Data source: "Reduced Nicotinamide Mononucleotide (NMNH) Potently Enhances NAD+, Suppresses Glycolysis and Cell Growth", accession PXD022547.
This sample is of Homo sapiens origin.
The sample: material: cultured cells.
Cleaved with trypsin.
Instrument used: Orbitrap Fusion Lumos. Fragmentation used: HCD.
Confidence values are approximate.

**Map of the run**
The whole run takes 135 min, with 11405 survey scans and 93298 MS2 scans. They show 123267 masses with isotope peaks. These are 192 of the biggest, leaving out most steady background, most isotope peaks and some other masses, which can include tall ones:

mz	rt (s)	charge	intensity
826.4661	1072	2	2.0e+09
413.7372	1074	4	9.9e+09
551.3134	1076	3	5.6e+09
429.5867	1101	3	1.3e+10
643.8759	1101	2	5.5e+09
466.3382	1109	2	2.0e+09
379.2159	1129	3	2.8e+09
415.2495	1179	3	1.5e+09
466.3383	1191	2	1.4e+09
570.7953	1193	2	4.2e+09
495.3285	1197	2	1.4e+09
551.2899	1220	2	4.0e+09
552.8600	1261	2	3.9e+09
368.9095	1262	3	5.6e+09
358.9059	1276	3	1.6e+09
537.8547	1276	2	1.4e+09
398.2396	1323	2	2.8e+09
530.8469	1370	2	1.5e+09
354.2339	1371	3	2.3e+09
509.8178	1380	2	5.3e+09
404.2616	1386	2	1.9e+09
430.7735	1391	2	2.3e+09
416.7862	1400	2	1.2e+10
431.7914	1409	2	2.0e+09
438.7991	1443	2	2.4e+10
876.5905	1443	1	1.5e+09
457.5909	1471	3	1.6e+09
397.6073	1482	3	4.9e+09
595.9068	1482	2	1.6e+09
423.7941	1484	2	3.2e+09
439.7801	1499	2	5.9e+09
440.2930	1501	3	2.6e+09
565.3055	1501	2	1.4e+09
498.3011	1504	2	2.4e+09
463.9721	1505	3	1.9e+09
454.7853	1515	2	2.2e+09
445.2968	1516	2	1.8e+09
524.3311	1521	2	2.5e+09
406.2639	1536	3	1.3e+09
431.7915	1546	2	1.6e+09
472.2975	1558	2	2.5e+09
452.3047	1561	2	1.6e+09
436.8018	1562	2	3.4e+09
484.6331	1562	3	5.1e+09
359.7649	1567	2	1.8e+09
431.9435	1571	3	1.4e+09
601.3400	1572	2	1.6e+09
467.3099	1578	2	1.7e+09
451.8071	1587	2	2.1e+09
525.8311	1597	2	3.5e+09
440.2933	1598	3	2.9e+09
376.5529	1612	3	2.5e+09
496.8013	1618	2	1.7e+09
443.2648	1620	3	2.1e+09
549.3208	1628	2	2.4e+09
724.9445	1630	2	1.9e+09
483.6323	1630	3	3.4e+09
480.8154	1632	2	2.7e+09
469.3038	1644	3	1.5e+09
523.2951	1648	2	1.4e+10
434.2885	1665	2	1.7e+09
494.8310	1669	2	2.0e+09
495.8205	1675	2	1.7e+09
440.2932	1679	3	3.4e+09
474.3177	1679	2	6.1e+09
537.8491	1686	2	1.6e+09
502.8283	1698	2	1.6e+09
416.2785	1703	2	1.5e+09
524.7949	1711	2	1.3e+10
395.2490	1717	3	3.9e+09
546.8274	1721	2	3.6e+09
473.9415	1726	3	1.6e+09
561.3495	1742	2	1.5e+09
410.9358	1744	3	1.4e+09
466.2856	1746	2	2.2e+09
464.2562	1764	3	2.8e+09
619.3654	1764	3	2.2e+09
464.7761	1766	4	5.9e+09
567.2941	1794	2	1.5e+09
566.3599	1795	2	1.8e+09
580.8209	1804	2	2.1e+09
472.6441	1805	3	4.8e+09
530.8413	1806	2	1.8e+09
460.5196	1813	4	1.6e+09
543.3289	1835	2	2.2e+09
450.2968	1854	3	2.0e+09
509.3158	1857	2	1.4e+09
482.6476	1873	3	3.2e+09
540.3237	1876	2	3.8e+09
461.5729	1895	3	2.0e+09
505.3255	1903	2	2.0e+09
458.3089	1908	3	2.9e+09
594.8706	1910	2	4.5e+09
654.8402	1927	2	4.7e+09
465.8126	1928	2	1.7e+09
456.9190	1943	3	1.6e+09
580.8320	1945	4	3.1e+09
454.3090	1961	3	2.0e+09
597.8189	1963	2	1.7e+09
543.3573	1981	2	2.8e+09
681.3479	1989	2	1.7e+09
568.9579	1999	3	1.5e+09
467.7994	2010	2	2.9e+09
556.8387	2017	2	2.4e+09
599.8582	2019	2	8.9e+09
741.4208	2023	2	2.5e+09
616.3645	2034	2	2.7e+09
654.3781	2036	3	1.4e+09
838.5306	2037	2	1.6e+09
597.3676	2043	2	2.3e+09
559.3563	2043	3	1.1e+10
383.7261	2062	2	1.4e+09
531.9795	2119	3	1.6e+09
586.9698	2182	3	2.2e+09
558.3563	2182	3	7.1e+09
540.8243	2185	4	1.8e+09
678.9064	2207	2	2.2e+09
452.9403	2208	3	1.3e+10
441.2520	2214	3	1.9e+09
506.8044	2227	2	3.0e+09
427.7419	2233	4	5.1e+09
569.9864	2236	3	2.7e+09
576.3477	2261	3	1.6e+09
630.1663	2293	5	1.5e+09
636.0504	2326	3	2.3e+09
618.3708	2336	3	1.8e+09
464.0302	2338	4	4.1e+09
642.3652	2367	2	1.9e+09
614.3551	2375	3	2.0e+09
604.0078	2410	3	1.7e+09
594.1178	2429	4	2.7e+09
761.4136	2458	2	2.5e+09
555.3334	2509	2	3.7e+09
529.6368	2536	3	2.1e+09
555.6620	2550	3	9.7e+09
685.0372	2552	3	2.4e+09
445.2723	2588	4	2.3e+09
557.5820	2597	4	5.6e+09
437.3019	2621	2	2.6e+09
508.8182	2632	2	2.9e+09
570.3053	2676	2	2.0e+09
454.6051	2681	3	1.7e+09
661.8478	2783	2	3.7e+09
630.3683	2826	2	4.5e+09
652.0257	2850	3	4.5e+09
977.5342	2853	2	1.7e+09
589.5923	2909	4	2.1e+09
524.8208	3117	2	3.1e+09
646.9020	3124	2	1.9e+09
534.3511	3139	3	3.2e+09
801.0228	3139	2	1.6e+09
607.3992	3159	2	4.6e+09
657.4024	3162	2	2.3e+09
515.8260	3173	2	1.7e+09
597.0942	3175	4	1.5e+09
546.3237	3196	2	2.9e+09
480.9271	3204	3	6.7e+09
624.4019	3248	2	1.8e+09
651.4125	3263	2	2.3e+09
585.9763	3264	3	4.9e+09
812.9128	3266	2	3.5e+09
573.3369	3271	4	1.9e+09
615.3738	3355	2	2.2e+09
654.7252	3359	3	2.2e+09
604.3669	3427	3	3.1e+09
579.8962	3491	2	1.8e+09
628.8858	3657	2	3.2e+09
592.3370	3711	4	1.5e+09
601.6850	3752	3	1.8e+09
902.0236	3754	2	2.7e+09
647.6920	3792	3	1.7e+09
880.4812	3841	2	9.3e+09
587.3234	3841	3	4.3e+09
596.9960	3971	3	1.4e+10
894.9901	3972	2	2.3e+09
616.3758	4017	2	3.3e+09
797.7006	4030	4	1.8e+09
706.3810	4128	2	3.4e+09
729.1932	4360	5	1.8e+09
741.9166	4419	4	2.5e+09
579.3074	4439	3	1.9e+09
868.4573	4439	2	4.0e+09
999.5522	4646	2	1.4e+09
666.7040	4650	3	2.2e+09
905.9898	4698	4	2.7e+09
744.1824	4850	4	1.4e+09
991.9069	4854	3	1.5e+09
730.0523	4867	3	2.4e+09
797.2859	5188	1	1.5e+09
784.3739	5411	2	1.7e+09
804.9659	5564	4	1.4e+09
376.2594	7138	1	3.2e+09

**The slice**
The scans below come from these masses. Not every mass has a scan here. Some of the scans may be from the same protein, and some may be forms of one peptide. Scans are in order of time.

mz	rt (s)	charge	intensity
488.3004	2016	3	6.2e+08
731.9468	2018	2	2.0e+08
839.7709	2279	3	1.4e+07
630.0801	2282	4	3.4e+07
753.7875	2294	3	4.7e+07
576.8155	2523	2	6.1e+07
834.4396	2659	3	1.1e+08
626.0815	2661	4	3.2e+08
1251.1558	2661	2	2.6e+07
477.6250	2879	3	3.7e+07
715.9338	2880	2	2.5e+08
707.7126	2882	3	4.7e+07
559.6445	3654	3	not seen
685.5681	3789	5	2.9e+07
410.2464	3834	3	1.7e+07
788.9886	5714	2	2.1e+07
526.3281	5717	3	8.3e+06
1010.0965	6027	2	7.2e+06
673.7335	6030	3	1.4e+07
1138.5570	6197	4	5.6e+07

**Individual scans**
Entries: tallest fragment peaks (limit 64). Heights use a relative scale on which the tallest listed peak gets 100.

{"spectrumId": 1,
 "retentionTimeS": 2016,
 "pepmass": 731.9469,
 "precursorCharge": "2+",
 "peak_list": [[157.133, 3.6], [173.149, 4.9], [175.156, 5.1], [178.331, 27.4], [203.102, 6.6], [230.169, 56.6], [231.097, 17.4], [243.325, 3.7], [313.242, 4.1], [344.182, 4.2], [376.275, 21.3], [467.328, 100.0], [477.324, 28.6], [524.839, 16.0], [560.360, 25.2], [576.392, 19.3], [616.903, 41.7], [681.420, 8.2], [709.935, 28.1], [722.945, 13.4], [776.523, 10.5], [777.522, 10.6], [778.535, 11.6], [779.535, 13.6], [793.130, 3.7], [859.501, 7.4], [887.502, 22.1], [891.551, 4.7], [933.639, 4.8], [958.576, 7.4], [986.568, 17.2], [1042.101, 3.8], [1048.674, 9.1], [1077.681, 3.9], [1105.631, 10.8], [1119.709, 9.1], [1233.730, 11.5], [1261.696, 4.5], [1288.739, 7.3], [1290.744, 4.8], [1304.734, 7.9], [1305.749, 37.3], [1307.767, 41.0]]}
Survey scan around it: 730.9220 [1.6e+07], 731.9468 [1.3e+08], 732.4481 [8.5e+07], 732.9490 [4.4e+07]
Identified fragments: 376.275 y1, 477.324 y2, 576.392 y3, 933.639 y4, 467.328 y4^2, 1048.674 y5, 524.839 y5^2, 1119.709 y6, 560.360 y6^2, 616.903 y7^2, 681.420 y8^2, 231.097 b2, 344.182 b3, 887.502 b6, 986.568 b7, 203.102 a2, 859.501 a6, 958.576 a7, 722.945 p-H2O^2, 230.169 tag ion
Peptide call: TELADK[TMT6plex]VTK[TMT6plex]
Probability correct: 99%
Source protein: Myosin-9 (MYH9, P35579)

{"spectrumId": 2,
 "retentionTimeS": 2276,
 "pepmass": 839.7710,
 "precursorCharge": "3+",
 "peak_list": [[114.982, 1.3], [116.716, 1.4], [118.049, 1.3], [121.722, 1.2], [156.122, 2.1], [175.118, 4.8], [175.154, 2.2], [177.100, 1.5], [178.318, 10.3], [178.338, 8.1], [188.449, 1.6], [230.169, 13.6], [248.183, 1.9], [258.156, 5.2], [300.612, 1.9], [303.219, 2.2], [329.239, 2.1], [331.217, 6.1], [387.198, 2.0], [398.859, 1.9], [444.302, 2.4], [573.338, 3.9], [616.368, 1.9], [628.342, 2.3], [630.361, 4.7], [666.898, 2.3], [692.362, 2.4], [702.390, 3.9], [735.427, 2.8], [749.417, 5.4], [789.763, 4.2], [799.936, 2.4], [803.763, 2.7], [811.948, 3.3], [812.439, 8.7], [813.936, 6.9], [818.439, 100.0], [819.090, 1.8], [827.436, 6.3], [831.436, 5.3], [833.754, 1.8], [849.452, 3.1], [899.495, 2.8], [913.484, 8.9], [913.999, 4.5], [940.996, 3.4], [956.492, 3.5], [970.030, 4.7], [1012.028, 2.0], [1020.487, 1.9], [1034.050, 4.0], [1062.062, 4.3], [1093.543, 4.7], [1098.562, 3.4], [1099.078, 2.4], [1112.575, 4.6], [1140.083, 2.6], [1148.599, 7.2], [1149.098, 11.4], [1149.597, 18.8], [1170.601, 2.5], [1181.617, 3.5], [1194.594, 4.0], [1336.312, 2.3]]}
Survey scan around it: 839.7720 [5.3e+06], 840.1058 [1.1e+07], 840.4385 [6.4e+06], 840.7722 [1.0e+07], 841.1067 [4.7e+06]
Identified fragments: 175.118 y1, 1020.487 y8, 331.217 b1, 444.302 b2, 573.338 b3, 702.390 b4, 831.436 b5, 630.361 b7^2, 749.417 b9^2, 813.936 b10^2, 849.452 b11^2, 913.484 b12^2, 970.030 b13^2, 1034.050 b14^2, 1098.562 b15^2, 258.156 y2-CH4SO, 387.198 y3-CH4SO, 628.342 y5-CH4SO, 827.436 y7-CH4SO, 303.219 a1, 818.439 p-CH4SO^3, 833.754 p-H2O^3, 230.169 tag ion
Peptide call: [TMT6plex]-TLEEEAK[TMT6plex]THEAQIQEM[Oxidation]R
Probability correct: 99%
Source protein: Myosin-9 (MYH9, P35579)

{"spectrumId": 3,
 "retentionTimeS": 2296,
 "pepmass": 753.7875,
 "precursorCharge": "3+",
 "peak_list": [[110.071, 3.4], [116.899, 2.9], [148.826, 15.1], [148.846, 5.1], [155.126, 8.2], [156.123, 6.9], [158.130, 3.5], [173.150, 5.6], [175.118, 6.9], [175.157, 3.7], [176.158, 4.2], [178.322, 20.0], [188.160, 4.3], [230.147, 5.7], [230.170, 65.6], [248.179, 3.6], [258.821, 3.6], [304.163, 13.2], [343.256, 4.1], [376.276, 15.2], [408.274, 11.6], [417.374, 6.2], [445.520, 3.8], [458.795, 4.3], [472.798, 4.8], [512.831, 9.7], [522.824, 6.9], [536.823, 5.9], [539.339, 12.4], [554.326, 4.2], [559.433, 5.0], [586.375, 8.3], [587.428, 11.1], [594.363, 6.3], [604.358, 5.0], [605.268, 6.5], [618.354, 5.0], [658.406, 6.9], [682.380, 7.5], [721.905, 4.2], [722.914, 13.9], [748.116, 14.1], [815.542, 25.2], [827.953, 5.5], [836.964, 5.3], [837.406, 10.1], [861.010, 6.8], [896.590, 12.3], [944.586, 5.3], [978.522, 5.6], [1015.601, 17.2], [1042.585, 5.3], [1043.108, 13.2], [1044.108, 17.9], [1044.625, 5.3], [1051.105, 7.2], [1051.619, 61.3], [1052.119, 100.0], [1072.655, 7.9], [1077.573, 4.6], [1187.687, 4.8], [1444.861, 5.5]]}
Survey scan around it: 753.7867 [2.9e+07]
Identified fragments: 376.276 y1, 539.339 y2, 896.590 y3, 512.831 y4^2, 594.363 y5^2, 658.406 y6^2, 722.914 y7^2, 836.964 y9^2, 587.428 b1, 815.542 b3, 408.274 b3^2, 944.586 b4, 472.798 b4^2, 1072.655 b5, 536.823 b5^2, 618.354 b6^2, 682.380 b7^2, 861.010 b8^2, 827.953 y9-H2O^2, 559.433 a1, 748.116 p-NH3^3, 230.170 tag ion
Peptide call: [TMT6plex]-K[TMT6plex]LDEQYQK[TMT6plex]YK[TMT6plex]
Probability correct: 99%
Source protein: Prefoldin subunit 3 (VBP1, P61758)

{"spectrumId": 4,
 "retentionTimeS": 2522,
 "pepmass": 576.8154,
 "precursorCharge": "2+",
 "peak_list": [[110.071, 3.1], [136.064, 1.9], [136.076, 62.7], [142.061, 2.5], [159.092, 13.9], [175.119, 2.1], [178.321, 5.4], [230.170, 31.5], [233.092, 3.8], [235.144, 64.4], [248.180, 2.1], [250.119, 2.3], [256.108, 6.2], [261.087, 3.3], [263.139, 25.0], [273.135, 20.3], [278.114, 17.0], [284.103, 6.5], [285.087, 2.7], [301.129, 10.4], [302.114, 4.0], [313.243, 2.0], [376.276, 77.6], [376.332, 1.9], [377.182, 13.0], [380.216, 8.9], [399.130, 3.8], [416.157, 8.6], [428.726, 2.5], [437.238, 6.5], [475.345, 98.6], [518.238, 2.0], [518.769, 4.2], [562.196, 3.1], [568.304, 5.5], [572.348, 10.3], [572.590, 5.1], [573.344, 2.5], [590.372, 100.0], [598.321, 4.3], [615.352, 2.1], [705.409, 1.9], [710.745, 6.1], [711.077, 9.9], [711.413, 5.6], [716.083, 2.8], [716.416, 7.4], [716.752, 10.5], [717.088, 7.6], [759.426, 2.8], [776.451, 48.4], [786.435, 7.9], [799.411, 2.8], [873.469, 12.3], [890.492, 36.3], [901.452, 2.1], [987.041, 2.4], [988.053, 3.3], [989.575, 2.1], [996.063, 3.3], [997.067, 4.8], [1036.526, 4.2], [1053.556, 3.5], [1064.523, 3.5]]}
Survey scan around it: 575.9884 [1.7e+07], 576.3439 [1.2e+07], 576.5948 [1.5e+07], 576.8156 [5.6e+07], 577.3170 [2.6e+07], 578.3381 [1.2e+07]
Identified fragments: 376.276 y1, 475.345 y2, 590.372 y3, 776.451 y4, 890.492 y5, 1053.556 y6, 263.139 b2, 377.182 b3, 573.344 y3-NH3, 759.426 y4-NH3, 380.216 y4-NH3^2, 873.469 y5-NH3, 437.238 y5-NH3^2, 1036.526 y6-NH3, 518.769 y6-NH3^2, 235.144 a2, 568.304 p-NH3^2, 250.119 internal YN-CO, 273.135 internal NW-CO, 278.114 internal YN, 301.129 internal NW, 302.114 internal WD, 416.157 internal NWD, 136.076 immonium Y, 159.092 immonium W, 230.170 tag ion
Peptide call: VYNWDVK[TMT6plex]
Probability correct: 99%
Source protein: Prefoldin subunit 3 (VBP1, P61758)

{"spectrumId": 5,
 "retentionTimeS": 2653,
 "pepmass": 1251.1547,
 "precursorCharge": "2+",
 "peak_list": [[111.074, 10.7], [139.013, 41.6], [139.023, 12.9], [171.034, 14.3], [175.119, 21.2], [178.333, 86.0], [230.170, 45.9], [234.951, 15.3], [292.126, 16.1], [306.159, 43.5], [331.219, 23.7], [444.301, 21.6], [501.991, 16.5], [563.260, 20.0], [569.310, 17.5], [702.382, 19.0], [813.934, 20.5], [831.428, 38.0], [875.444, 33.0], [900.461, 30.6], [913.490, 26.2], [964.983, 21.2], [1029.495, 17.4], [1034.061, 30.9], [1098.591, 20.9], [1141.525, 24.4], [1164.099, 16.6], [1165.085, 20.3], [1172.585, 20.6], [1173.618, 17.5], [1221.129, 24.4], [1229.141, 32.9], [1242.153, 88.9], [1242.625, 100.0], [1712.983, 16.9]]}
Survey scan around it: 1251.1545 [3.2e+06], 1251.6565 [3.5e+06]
Against scan 2, the neutral mass is about 16.00 Da lighter. The peaks in common include that scan's b1, b2, b4, b5, b10^2, b12^2, b14^2 and y1.
Identified fragments: 175.119 y1, 306.159 y2, 563.260 y4, 875.444 y7, 1141.525 y9, 900.461 y13^2, 964.983 y14^2, 1029.495 y15^2, 331.219 b1, 444.301 b2, 702.382 b4, 831.428 b5, 813.934 b10^2, 913.490 b12^2, 1034.061 b14^2, 1098.591 b15^2, 1164.099 b16^2, 1242.153 p-H2O^2, 1242.625 p-NH3^2, 230.170 tag ion
Peptide call: [TMT6plex]-TLEEEAK[TMT6plex]THEAQIQEMR
Probability correct: 99%
Source protein: Myosin-9 (MYH9, P35579)

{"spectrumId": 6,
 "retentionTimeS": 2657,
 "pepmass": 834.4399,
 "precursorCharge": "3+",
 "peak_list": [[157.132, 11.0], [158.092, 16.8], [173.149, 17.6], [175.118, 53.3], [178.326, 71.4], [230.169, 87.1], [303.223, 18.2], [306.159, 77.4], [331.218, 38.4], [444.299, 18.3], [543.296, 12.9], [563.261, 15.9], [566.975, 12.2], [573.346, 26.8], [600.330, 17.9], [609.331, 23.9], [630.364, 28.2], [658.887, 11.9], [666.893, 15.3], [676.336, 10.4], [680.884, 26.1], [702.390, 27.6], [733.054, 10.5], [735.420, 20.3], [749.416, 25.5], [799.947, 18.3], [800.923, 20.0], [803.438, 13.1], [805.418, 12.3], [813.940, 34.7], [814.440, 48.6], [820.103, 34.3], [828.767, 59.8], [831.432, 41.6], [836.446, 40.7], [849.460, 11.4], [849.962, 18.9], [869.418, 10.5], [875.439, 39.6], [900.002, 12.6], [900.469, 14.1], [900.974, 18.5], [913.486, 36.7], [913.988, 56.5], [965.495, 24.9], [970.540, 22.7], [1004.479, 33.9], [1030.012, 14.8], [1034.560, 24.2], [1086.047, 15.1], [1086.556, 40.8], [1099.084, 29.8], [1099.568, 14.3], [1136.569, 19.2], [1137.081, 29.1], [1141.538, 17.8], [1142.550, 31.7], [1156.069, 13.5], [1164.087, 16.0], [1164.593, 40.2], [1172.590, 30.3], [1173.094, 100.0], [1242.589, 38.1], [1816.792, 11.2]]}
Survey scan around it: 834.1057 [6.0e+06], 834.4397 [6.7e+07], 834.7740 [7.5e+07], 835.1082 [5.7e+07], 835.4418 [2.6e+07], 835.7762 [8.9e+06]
The same neutral mass as scan 5, at another charge and at about the same time. Shared peaks include scan 5's b12^2, b16^2, y1, y2, y4, y7, y9 and y13^2.
Identified fragments: 175.118 y1, 306.159 y2, 563.261 y4, 676.336 y5, 875.439 y7, 1004.479 y8, 1141.538 y9, 1242.589 y10, 900.469 y13^2, 1086.047 y16^2, 331.218 b1, 444.299 b2, 573.346 b3, 702.390 b4, 831.432 b5, 630.364 b7^2, 680.884 b8^2, 749.416 b9^2, 813.940 b10^2, 849.460 b11^2, 913.486 b12^2, 1164.087 b16^2, 158.092 y1-NH3, 805.418 b10-NH3^2, 303.223 a1, 803.438 a5, 828.767 p-NH3^3, 230.169 tag ion, 814.440 b10^2 isotope, 849.962 b11^2 isotope, 900.974 y13^2 isotope, 913.988 b12^2 isotope, 1164.593 b16^2 isotope
Peptide call: [TMT6plex]-TLEEEAK[TMT6plex]THEAQIQEMR
Probability correct: 99%
Source protein: Myosin-9 (MYH9, P35579)

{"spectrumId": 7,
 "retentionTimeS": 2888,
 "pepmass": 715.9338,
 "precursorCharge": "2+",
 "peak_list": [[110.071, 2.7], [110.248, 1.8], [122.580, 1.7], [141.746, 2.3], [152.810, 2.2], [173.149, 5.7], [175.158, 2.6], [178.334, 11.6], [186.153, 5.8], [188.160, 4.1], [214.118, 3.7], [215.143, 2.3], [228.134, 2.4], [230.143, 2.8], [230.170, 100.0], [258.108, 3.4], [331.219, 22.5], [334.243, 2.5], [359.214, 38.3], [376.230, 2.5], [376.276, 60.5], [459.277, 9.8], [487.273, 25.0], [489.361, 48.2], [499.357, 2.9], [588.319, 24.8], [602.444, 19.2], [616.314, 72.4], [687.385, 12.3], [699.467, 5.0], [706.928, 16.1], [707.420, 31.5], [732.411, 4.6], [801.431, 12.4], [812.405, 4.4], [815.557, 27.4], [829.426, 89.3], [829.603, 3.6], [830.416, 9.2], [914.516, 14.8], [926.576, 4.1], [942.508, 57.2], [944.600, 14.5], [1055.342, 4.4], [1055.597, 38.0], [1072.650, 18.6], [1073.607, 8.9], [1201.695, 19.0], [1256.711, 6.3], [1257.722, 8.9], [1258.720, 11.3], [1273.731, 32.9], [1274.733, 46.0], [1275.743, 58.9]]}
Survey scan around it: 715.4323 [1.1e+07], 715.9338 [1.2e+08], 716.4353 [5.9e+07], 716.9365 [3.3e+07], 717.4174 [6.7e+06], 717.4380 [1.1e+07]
Identified fragments: 376.276 y1, 489.361 y2, 602.444 y3, 815.557 y5, 944.600 y6, 1072.650 y7, 359.214 b1, 487.273 b2, 616.314 b3, 829.426 b5, 942.508 b6, 1055.597 b7, 699.467 y4-NH3, 812.405 b5-NH3, 331.219 a1, 459.277 a2, 588.319 a3, 801.431 a5, 914.516 a6, 706.928 p-H2O^2, 707.420 p-NH3^2, 214.118 internal VN, 228.134 internal NI, 258.108 internal QE, 230.170 tag ion
Peptide call: [TMT6plex]-EQEVNILK[TMT6plex]
Probability correct: 99%
Source protein: Myosin-9 (MYH9, P35579)

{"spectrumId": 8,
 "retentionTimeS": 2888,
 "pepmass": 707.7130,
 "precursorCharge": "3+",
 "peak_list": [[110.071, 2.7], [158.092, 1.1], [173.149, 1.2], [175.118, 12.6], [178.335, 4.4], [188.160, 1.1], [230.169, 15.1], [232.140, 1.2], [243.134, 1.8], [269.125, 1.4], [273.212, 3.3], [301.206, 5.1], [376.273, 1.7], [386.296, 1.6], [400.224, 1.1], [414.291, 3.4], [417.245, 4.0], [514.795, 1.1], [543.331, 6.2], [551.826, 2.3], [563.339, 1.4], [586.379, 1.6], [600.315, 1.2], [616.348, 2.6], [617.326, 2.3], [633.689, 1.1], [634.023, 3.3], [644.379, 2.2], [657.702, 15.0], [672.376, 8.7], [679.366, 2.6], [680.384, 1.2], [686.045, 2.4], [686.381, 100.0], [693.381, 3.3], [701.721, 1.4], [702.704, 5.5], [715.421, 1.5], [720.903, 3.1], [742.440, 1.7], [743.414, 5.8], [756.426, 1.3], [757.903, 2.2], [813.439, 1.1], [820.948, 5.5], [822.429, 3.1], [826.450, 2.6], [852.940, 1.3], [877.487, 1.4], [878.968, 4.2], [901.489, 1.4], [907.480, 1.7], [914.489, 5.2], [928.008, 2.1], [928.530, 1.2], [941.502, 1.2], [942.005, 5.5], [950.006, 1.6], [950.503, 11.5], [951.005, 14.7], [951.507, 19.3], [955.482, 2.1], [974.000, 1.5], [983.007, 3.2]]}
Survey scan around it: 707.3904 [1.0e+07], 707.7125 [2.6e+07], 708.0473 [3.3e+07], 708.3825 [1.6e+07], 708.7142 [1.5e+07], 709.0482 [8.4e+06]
Identified fragments: 175.118 y1, 417.245 y3, 617.326 y5, 551.826 y7^2, 616.348 y8^2, 301.206 b1, 414.291 b2, 543.331 b3, 672.376 b4, 743.414 b5, 852.940 b11^2, 974.000 b13^2, 158.092 y1-NH3, 400.224 y3-NH3, 826.450 b6-CH4SO, 273.212 a1, 386.296 a2, 644.379 a4, 715.421 a5, 686.381 p-CH4SO^3, 230.169 tag ion
Peptide call: [TMT6plex]-ALEEAM[Oxidation]EQK[TMT6plex]AELER
Probability correct: 99%
Source protein: Myosin-9 (MYH9, P35579)

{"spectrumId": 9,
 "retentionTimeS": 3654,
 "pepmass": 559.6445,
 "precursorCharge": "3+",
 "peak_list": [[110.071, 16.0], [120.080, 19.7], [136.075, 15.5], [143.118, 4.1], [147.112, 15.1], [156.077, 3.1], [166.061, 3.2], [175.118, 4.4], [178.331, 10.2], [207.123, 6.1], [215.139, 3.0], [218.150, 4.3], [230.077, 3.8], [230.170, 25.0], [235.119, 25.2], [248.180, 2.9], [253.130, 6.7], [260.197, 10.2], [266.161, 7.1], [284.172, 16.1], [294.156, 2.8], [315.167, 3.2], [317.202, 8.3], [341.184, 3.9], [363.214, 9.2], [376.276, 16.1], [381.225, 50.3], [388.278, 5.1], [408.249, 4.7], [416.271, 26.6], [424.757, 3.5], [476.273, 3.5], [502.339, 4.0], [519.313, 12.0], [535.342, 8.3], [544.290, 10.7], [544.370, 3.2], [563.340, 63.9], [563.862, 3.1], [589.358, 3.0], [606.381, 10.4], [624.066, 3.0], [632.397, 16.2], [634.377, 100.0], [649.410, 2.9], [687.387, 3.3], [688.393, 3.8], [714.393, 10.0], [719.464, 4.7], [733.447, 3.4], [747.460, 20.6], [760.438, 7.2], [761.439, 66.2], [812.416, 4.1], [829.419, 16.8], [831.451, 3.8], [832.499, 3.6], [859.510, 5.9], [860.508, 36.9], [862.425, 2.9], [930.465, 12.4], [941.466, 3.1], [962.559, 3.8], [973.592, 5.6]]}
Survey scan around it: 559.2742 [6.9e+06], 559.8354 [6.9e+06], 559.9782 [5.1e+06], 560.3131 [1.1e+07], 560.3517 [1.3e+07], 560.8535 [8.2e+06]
Identified fragments: none made
Peptide call: unassigned

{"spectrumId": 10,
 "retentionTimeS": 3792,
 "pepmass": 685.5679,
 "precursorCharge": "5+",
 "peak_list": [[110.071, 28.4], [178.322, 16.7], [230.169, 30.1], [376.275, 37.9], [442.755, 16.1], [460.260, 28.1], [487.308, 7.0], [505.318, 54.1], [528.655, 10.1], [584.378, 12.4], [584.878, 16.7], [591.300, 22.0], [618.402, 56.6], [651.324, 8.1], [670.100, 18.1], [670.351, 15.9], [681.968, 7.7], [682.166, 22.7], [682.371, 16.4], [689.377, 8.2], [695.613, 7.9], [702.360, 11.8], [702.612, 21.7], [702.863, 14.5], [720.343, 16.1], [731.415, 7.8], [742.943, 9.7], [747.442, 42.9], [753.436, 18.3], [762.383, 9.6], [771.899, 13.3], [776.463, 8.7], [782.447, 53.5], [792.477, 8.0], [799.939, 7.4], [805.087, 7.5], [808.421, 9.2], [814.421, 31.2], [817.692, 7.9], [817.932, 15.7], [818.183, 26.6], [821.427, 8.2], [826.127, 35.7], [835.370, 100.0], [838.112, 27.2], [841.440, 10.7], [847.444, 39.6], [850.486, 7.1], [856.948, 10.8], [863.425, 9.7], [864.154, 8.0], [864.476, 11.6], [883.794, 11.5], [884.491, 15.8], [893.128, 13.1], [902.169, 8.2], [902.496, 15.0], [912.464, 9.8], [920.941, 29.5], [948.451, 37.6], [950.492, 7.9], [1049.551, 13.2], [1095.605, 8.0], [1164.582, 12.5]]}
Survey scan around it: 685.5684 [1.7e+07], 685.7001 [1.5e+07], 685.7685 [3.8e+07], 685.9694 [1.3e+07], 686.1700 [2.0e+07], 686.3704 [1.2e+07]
Identified fragments: 376.275 y1, 505.318 y2, 618.402 y3, 747.442 y4, 442.755 y5^2, 742.943 y9^2, 792.477 y10^2, 528.655 y10^3, 753.436 y14^3, 782.447 y15^3, 826.127 y16^3, 902.169 y18^3, 460.260 b2, 591.300 b3, 720.343 b4, 835.370 b5, 948.451 b6, 863.425 b11^2, 920.941 b12^2, 814.421 b16^3, 847.444 b17^3, 893.128 b18^3, 487.308 y2-H2O, 681.968 p-H2O^5, 682.166 p-NH3^5, 110.071 immonium H, 230.169 tag ion, 682.371 p-NH3^5 isotope, 902.496 y18^3 isotope
Peptide call: [TMT6plex]-TEMEDLMSSK[TMT6plex]DDVGK[TMT6plex]SVHELEK[TMT6plex]
Probability correct: 99%
Source protein: Myosin-9 (MYH9, P35579)

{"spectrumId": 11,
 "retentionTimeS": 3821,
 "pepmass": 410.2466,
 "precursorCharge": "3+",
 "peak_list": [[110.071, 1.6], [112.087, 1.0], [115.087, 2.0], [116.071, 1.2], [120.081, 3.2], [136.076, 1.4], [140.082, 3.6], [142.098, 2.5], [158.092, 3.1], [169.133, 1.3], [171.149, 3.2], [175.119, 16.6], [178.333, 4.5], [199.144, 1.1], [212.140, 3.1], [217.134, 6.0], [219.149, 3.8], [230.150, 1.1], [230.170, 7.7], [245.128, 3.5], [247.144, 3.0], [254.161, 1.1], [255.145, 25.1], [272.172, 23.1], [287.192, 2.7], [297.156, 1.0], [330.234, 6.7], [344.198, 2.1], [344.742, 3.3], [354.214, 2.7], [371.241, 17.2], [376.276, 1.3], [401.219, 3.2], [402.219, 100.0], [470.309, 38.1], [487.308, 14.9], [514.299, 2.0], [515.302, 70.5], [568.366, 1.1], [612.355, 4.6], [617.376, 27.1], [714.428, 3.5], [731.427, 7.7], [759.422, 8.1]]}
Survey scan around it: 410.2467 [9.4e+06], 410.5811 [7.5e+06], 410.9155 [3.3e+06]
Identified fragments: 175.119 y1, 272.172 y2, 371.241 y3, 470.309 y4, 617.376 y5, 714.428 y6, 287.192 b1, 402.219 b2, 515.302 b3, 612.355 b4, 759.422 b5, 158.092 y1-NH3, 254.161 y2-H2O, 255.145 y2-NH3, 354.214 y3-NH3, 487.308 a3, 731.427 a5, 171.149 internal VV-CO, 199.144 internal VV, 217.134 internal PF-CO, 219.149 internal FV-CO, 245.128 internal PF, 247.144 internal FV, 344.198 internal PFV, 112.087 immonium R-NH3, 120.081 immonium F, 230.170 tag ion
Peptide call: [TMT6plex]-GDLPFVVPR
Probability correct: 99%
Source protein: Myosin-9 (MYH9, P35579)

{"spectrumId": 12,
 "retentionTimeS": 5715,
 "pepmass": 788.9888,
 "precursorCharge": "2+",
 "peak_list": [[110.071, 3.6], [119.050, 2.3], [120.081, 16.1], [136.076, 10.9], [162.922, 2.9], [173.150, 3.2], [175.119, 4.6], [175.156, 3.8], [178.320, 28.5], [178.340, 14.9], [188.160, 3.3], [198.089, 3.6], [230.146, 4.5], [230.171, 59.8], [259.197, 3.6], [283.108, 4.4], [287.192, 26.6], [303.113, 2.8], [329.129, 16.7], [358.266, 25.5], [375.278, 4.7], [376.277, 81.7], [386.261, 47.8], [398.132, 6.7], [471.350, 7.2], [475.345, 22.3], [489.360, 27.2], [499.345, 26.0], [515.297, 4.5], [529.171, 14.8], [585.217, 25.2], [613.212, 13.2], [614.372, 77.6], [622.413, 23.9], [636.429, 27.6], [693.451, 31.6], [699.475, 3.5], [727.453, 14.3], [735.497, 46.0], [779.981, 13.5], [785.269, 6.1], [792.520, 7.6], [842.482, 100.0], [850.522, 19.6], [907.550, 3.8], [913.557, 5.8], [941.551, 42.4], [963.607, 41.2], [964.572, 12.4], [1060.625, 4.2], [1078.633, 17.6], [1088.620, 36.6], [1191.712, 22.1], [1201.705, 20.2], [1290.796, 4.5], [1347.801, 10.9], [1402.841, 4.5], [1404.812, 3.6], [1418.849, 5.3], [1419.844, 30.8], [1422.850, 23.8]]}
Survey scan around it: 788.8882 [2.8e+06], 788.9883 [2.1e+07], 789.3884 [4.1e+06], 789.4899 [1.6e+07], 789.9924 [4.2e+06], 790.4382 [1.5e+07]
Identified fragments: 376.277 y1, 489.360 y2, 636.429 y3, 735.497 y4, 850.522 y5, 963.607 y6, 1078.633 y7, 1191.712 y8, 1290.796 y9, 287.192 b1, 386.261 b2, 499.345 b3, 614.372 b4, 727.453 b5, 842.482 b6, 941.551 b7, 1088.620 b8, 1201.705 b9, 1060.625 y7-H2O, 259.197 a1, 358.266 a2, 471.350 a3, 913.557 a7, 779.981 p-H2O^2, 120.081 immonium F, 230.171 tag ion
Peptide call: [TMT6plex]-GVIDLDVFLK[TMT6plex]
Probability correct: 99%
Source protein: Tumor susceptibility gene 101 protein (TSG101, Q99816)

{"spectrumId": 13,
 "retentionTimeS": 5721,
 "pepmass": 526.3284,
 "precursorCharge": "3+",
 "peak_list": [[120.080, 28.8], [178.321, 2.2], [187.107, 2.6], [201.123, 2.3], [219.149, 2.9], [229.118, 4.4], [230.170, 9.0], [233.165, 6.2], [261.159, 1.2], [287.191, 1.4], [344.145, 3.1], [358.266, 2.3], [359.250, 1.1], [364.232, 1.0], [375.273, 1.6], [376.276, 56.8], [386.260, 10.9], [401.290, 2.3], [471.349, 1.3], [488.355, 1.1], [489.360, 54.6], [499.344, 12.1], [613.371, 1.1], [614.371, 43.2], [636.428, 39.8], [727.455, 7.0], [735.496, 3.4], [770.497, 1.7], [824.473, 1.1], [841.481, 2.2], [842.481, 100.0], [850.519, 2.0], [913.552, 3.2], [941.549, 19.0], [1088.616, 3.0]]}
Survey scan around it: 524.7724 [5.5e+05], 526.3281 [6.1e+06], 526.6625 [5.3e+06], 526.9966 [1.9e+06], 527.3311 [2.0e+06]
The same neutral mass as scan 12, in a different charge state and at about the same time. The peaks in common include that scan's b6, b7, b8, y1, y2, y3, y4 and y5.
Identified fragments: 376.276 y1, 489.360 y2, 636.428 y3, 735.496 y4, 850.519 y5, 287.191 b1, 386.260 b2, 499.344 b3, 614.371 b4, 727.455 b5, 842.481 b6, 941.549 b7, 1088.616 b8, 359.250 y1-NH3, 824.473 b6-H2O, 358.266 a2, 471.349 a3, 913.552 a7, 201.123 internal ID-CO, 229.118 internal ID, 233.165 internal FL-CO, 261.159 internal FL, 344.145 internal DLD, 120.080 immonium F, 230.170 tag ion
Peptide call: [TMT6plex]-GVIDLDVFLK[TMT6plex]
Probability correct: 99%
Source protein: Tumor susceptibility gene 101 protein (TSG101, Q99816)

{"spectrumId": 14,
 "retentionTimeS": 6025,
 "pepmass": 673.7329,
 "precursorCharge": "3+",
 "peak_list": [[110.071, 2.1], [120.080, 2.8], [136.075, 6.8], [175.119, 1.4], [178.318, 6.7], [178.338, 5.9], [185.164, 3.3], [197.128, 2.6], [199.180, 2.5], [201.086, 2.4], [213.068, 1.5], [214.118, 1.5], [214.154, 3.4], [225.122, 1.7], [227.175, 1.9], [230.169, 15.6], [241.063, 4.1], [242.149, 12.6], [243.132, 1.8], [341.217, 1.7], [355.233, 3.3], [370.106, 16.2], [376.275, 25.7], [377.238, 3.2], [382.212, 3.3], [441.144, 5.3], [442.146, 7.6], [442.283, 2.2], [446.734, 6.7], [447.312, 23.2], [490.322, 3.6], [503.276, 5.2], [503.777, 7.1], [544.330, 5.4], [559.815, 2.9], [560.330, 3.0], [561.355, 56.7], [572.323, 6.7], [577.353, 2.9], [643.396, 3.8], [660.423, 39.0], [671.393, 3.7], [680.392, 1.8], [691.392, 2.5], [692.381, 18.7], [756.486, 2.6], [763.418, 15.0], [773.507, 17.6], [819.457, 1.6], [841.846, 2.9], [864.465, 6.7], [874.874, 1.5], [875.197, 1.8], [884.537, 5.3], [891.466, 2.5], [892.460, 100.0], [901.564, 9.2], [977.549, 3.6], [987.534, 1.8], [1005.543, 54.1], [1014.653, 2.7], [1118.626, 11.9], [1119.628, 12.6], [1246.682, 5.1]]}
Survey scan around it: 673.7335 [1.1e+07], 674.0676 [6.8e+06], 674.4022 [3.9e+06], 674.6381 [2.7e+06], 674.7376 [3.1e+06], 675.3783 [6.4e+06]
Identified fragments: 376.275 y1, 447.312 y2, 561.355 y3, 660.423 y4, 773.507 y5, 901.564 y6, 1014.653 y7, 377.238 b1, 490.322 b2, 577.353 b3, 692.381 b4, 763.418 b5, 892.460 b6, 1005.543 b7, 1118.626 b8, 1246.682 b9, 544.330 y3-NH3, 643.396 y4-NH3, 756.486 y5-NH3, 884.537 y6-NH3, 987.534 b7-H2O, 864.465 a6, 977.549 a7, 199.180 internal II-CO, 201.086 internal AE, 214.118 internal VN, 214.154 internal IQ-CO, 225.122 internal EI-H2O, 227.175 internal II, 242.149 internal IQ, 243.132 internal EI, 341.217 internal QLV, 355.233 internal IIQ, 120.080 immonium F, 230.169 tag ion, 1119.628 b8 isotope
Peptide call: [TMT6plex]-FLSDAEIIQLVNAK[TMT6plex]
Probability correct: 99%
Source protein: 3-hydroxy-3-methylglutaryl-coenzyme A reductase (HMGCR, P04035)

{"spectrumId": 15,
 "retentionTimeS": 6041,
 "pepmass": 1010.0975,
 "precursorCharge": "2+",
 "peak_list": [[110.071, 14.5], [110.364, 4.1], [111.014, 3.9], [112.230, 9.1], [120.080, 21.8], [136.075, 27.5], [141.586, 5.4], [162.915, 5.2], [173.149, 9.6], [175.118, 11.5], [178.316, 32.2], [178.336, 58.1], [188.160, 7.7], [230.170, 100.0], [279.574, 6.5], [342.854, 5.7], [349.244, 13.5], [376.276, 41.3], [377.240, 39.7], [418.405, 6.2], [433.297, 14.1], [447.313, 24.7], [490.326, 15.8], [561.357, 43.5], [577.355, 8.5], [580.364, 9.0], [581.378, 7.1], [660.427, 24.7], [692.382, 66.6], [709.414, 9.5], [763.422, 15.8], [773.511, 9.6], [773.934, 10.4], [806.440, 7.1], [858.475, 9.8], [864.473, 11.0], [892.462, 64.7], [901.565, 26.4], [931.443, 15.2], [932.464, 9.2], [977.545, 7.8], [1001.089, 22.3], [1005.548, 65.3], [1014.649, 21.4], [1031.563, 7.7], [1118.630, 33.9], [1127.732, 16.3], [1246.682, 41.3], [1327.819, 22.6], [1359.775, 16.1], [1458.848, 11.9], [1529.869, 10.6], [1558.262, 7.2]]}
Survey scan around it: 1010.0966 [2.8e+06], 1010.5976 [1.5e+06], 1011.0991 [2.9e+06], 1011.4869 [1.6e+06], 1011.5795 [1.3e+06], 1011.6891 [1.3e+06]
Same neutral mass as scan 14, in a different charge state and at about the same time. Recurring here: scan 14's b9, y1, y2, y3, y4, y5, y6 and y7.
Identified fragments: 376.276 y1, 447.313 y2, 561.357 y3, 660.427 y4, 773.511 y5, 901.565 y6, 1014.649 y7, 1127.732 y8, 1327.819 y10, 1529.869 y12, 377.240 b1, 490.326 b2, 577.355 b3, 692.382 b4, 763.422 b5, 892.462 b6, 1005.548 b7, 1118.630 b8, 1246.682 b9, 1359.775 b10, 1458.848 b11, 349.244 a1, 864.473 a6, 1001.089 p-H2O^2, 120.080 immonium F, 230.170 tag ion
Peptide call: [TMT6plex]-FLSDAEIIQLVNAK[TMT6plex]
Probability correct: 99%
Source protein: 3-hydroxy-3-methylglutaryl-coenzyme A reductase (HMGCR, P04035)

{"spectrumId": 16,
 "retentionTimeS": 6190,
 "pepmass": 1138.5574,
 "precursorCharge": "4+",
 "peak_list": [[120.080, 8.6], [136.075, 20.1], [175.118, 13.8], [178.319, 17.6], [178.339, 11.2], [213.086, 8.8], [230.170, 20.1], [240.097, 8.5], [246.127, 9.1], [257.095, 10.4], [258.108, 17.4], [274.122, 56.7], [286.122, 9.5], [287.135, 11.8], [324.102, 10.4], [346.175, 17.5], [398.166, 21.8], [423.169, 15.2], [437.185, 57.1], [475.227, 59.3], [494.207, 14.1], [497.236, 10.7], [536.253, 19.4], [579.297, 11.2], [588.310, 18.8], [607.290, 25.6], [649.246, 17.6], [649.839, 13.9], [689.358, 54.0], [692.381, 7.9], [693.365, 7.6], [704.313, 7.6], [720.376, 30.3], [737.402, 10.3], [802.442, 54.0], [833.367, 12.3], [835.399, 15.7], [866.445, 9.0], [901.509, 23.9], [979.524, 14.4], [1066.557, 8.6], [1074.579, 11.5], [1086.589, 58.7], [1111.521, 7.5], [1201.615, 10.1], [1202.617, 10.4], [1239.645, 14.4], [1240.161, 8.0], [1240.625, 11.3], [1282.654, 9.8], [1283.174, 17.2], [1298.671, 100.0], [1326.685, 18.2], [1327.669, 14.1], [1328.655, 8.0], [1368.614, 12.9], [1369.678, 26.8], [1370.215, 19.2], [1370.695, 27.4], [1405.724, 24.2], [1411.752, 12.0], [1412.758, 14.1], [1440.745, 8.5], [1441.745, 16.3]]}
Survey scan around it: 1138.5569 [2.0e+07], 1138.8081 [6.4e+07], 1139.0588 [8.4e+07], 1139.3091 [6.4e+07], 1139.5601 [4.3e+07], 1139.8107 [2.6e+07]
Identified fragments: none made
Peptide call: no reliable match

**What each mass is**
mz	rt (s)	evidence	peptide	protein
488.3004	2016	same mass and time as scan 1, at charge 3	TELADK[TMT6plex]VTK[TMT6plex]	MYH9
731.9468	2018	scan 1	TELADK[TMT6plex]VTK[TMT6plex]	MYH9
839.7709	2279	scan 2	[TMT6plex]-TLEEEAK[TMT6plex]THEAQIQEM[Oxidation]R	MYH9
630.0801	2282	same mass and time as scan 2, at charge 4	[TMT6plex]-TLEEEAK[TMT6plex]THEAQIQEM[Oxidation]R	MYH9
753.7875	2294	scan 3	[TMT6plex]-K[TMT6plex]LDEQYQK[TMT6plex]YK[TMT6plex]	VBP1
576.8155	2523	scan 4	VYNWDVK[TMT6plex]	VBP1
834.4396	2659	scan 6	[TMT6plex]-TLEEEAK[TMT6plex]THEAQIQEMR	MYH9
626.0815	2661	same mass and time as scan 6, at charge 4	[TMT6plex]-TLEEEAK[TMT6plex]THEAQIQEMR	MYH9
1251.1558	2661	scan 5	[TMT6plex]-TLEEEAK[TMT6plex]THEAQIQEMR	MYH9
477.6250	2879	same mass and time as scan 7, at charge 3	[TMT6plex]-EQEVNILK[TMT6plex]	MYH9
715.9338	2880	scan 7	[TMT6plex]-EQEVNILK[TMT6plex]	MYH9
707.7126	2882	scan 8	[TMT6plex]-ALEEAM[Oxidation]EQK[TMT6plex]AELER	MYH9
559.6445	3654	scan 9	unknown	-
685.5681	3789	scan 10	[TMT6plex]-TEMEDLMSSK[TMT6plex]DDVGK[TMT6plex]SVHELEK[TMT6plex]	MYH9
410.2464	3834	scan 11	[TMT6plex]-GDLPFVVPR	MYH9
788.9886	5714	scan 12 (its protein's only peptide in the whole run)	[TMT6plex]-GVIDLDVFLK[TMT6plex]	TSG101 (rests on one peptide)
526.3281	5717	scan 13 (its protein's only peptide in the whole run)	[TMT6plex]-GVIDLDVFLK[TMT6plex]	TSG101 (rests on one peptide)
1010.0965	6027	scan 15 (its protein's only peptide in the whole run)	[TMT6plex]-FLSDAEIIQLVNAK[TMT6plex]	HMGCR (rests on one peptide)
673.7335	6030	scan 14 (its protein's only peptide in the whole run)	[TMT6plex]-FLSDAEIIQLVNAK[TMT6plex]	HMGCR (rests on one peptide)
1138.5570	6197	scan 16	unknown	-

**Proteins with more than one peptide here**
- Scans 1, 2, 5, 6, 7, 8, 10 and 11: 6 peptides of Myosin-9 (MYH9, P35579). These scans cover residues 1166-1173, 1175-1191, 1269-1277, 1484-1497, 1504-1525 and 1924-1932 of its 1960 residues.
- Scans 3 and 4: 2 peptides of Prefoldin subunit 3 (VBP1, P61758). These scans cover residues 52-61 and 179-185 of its 197 residues.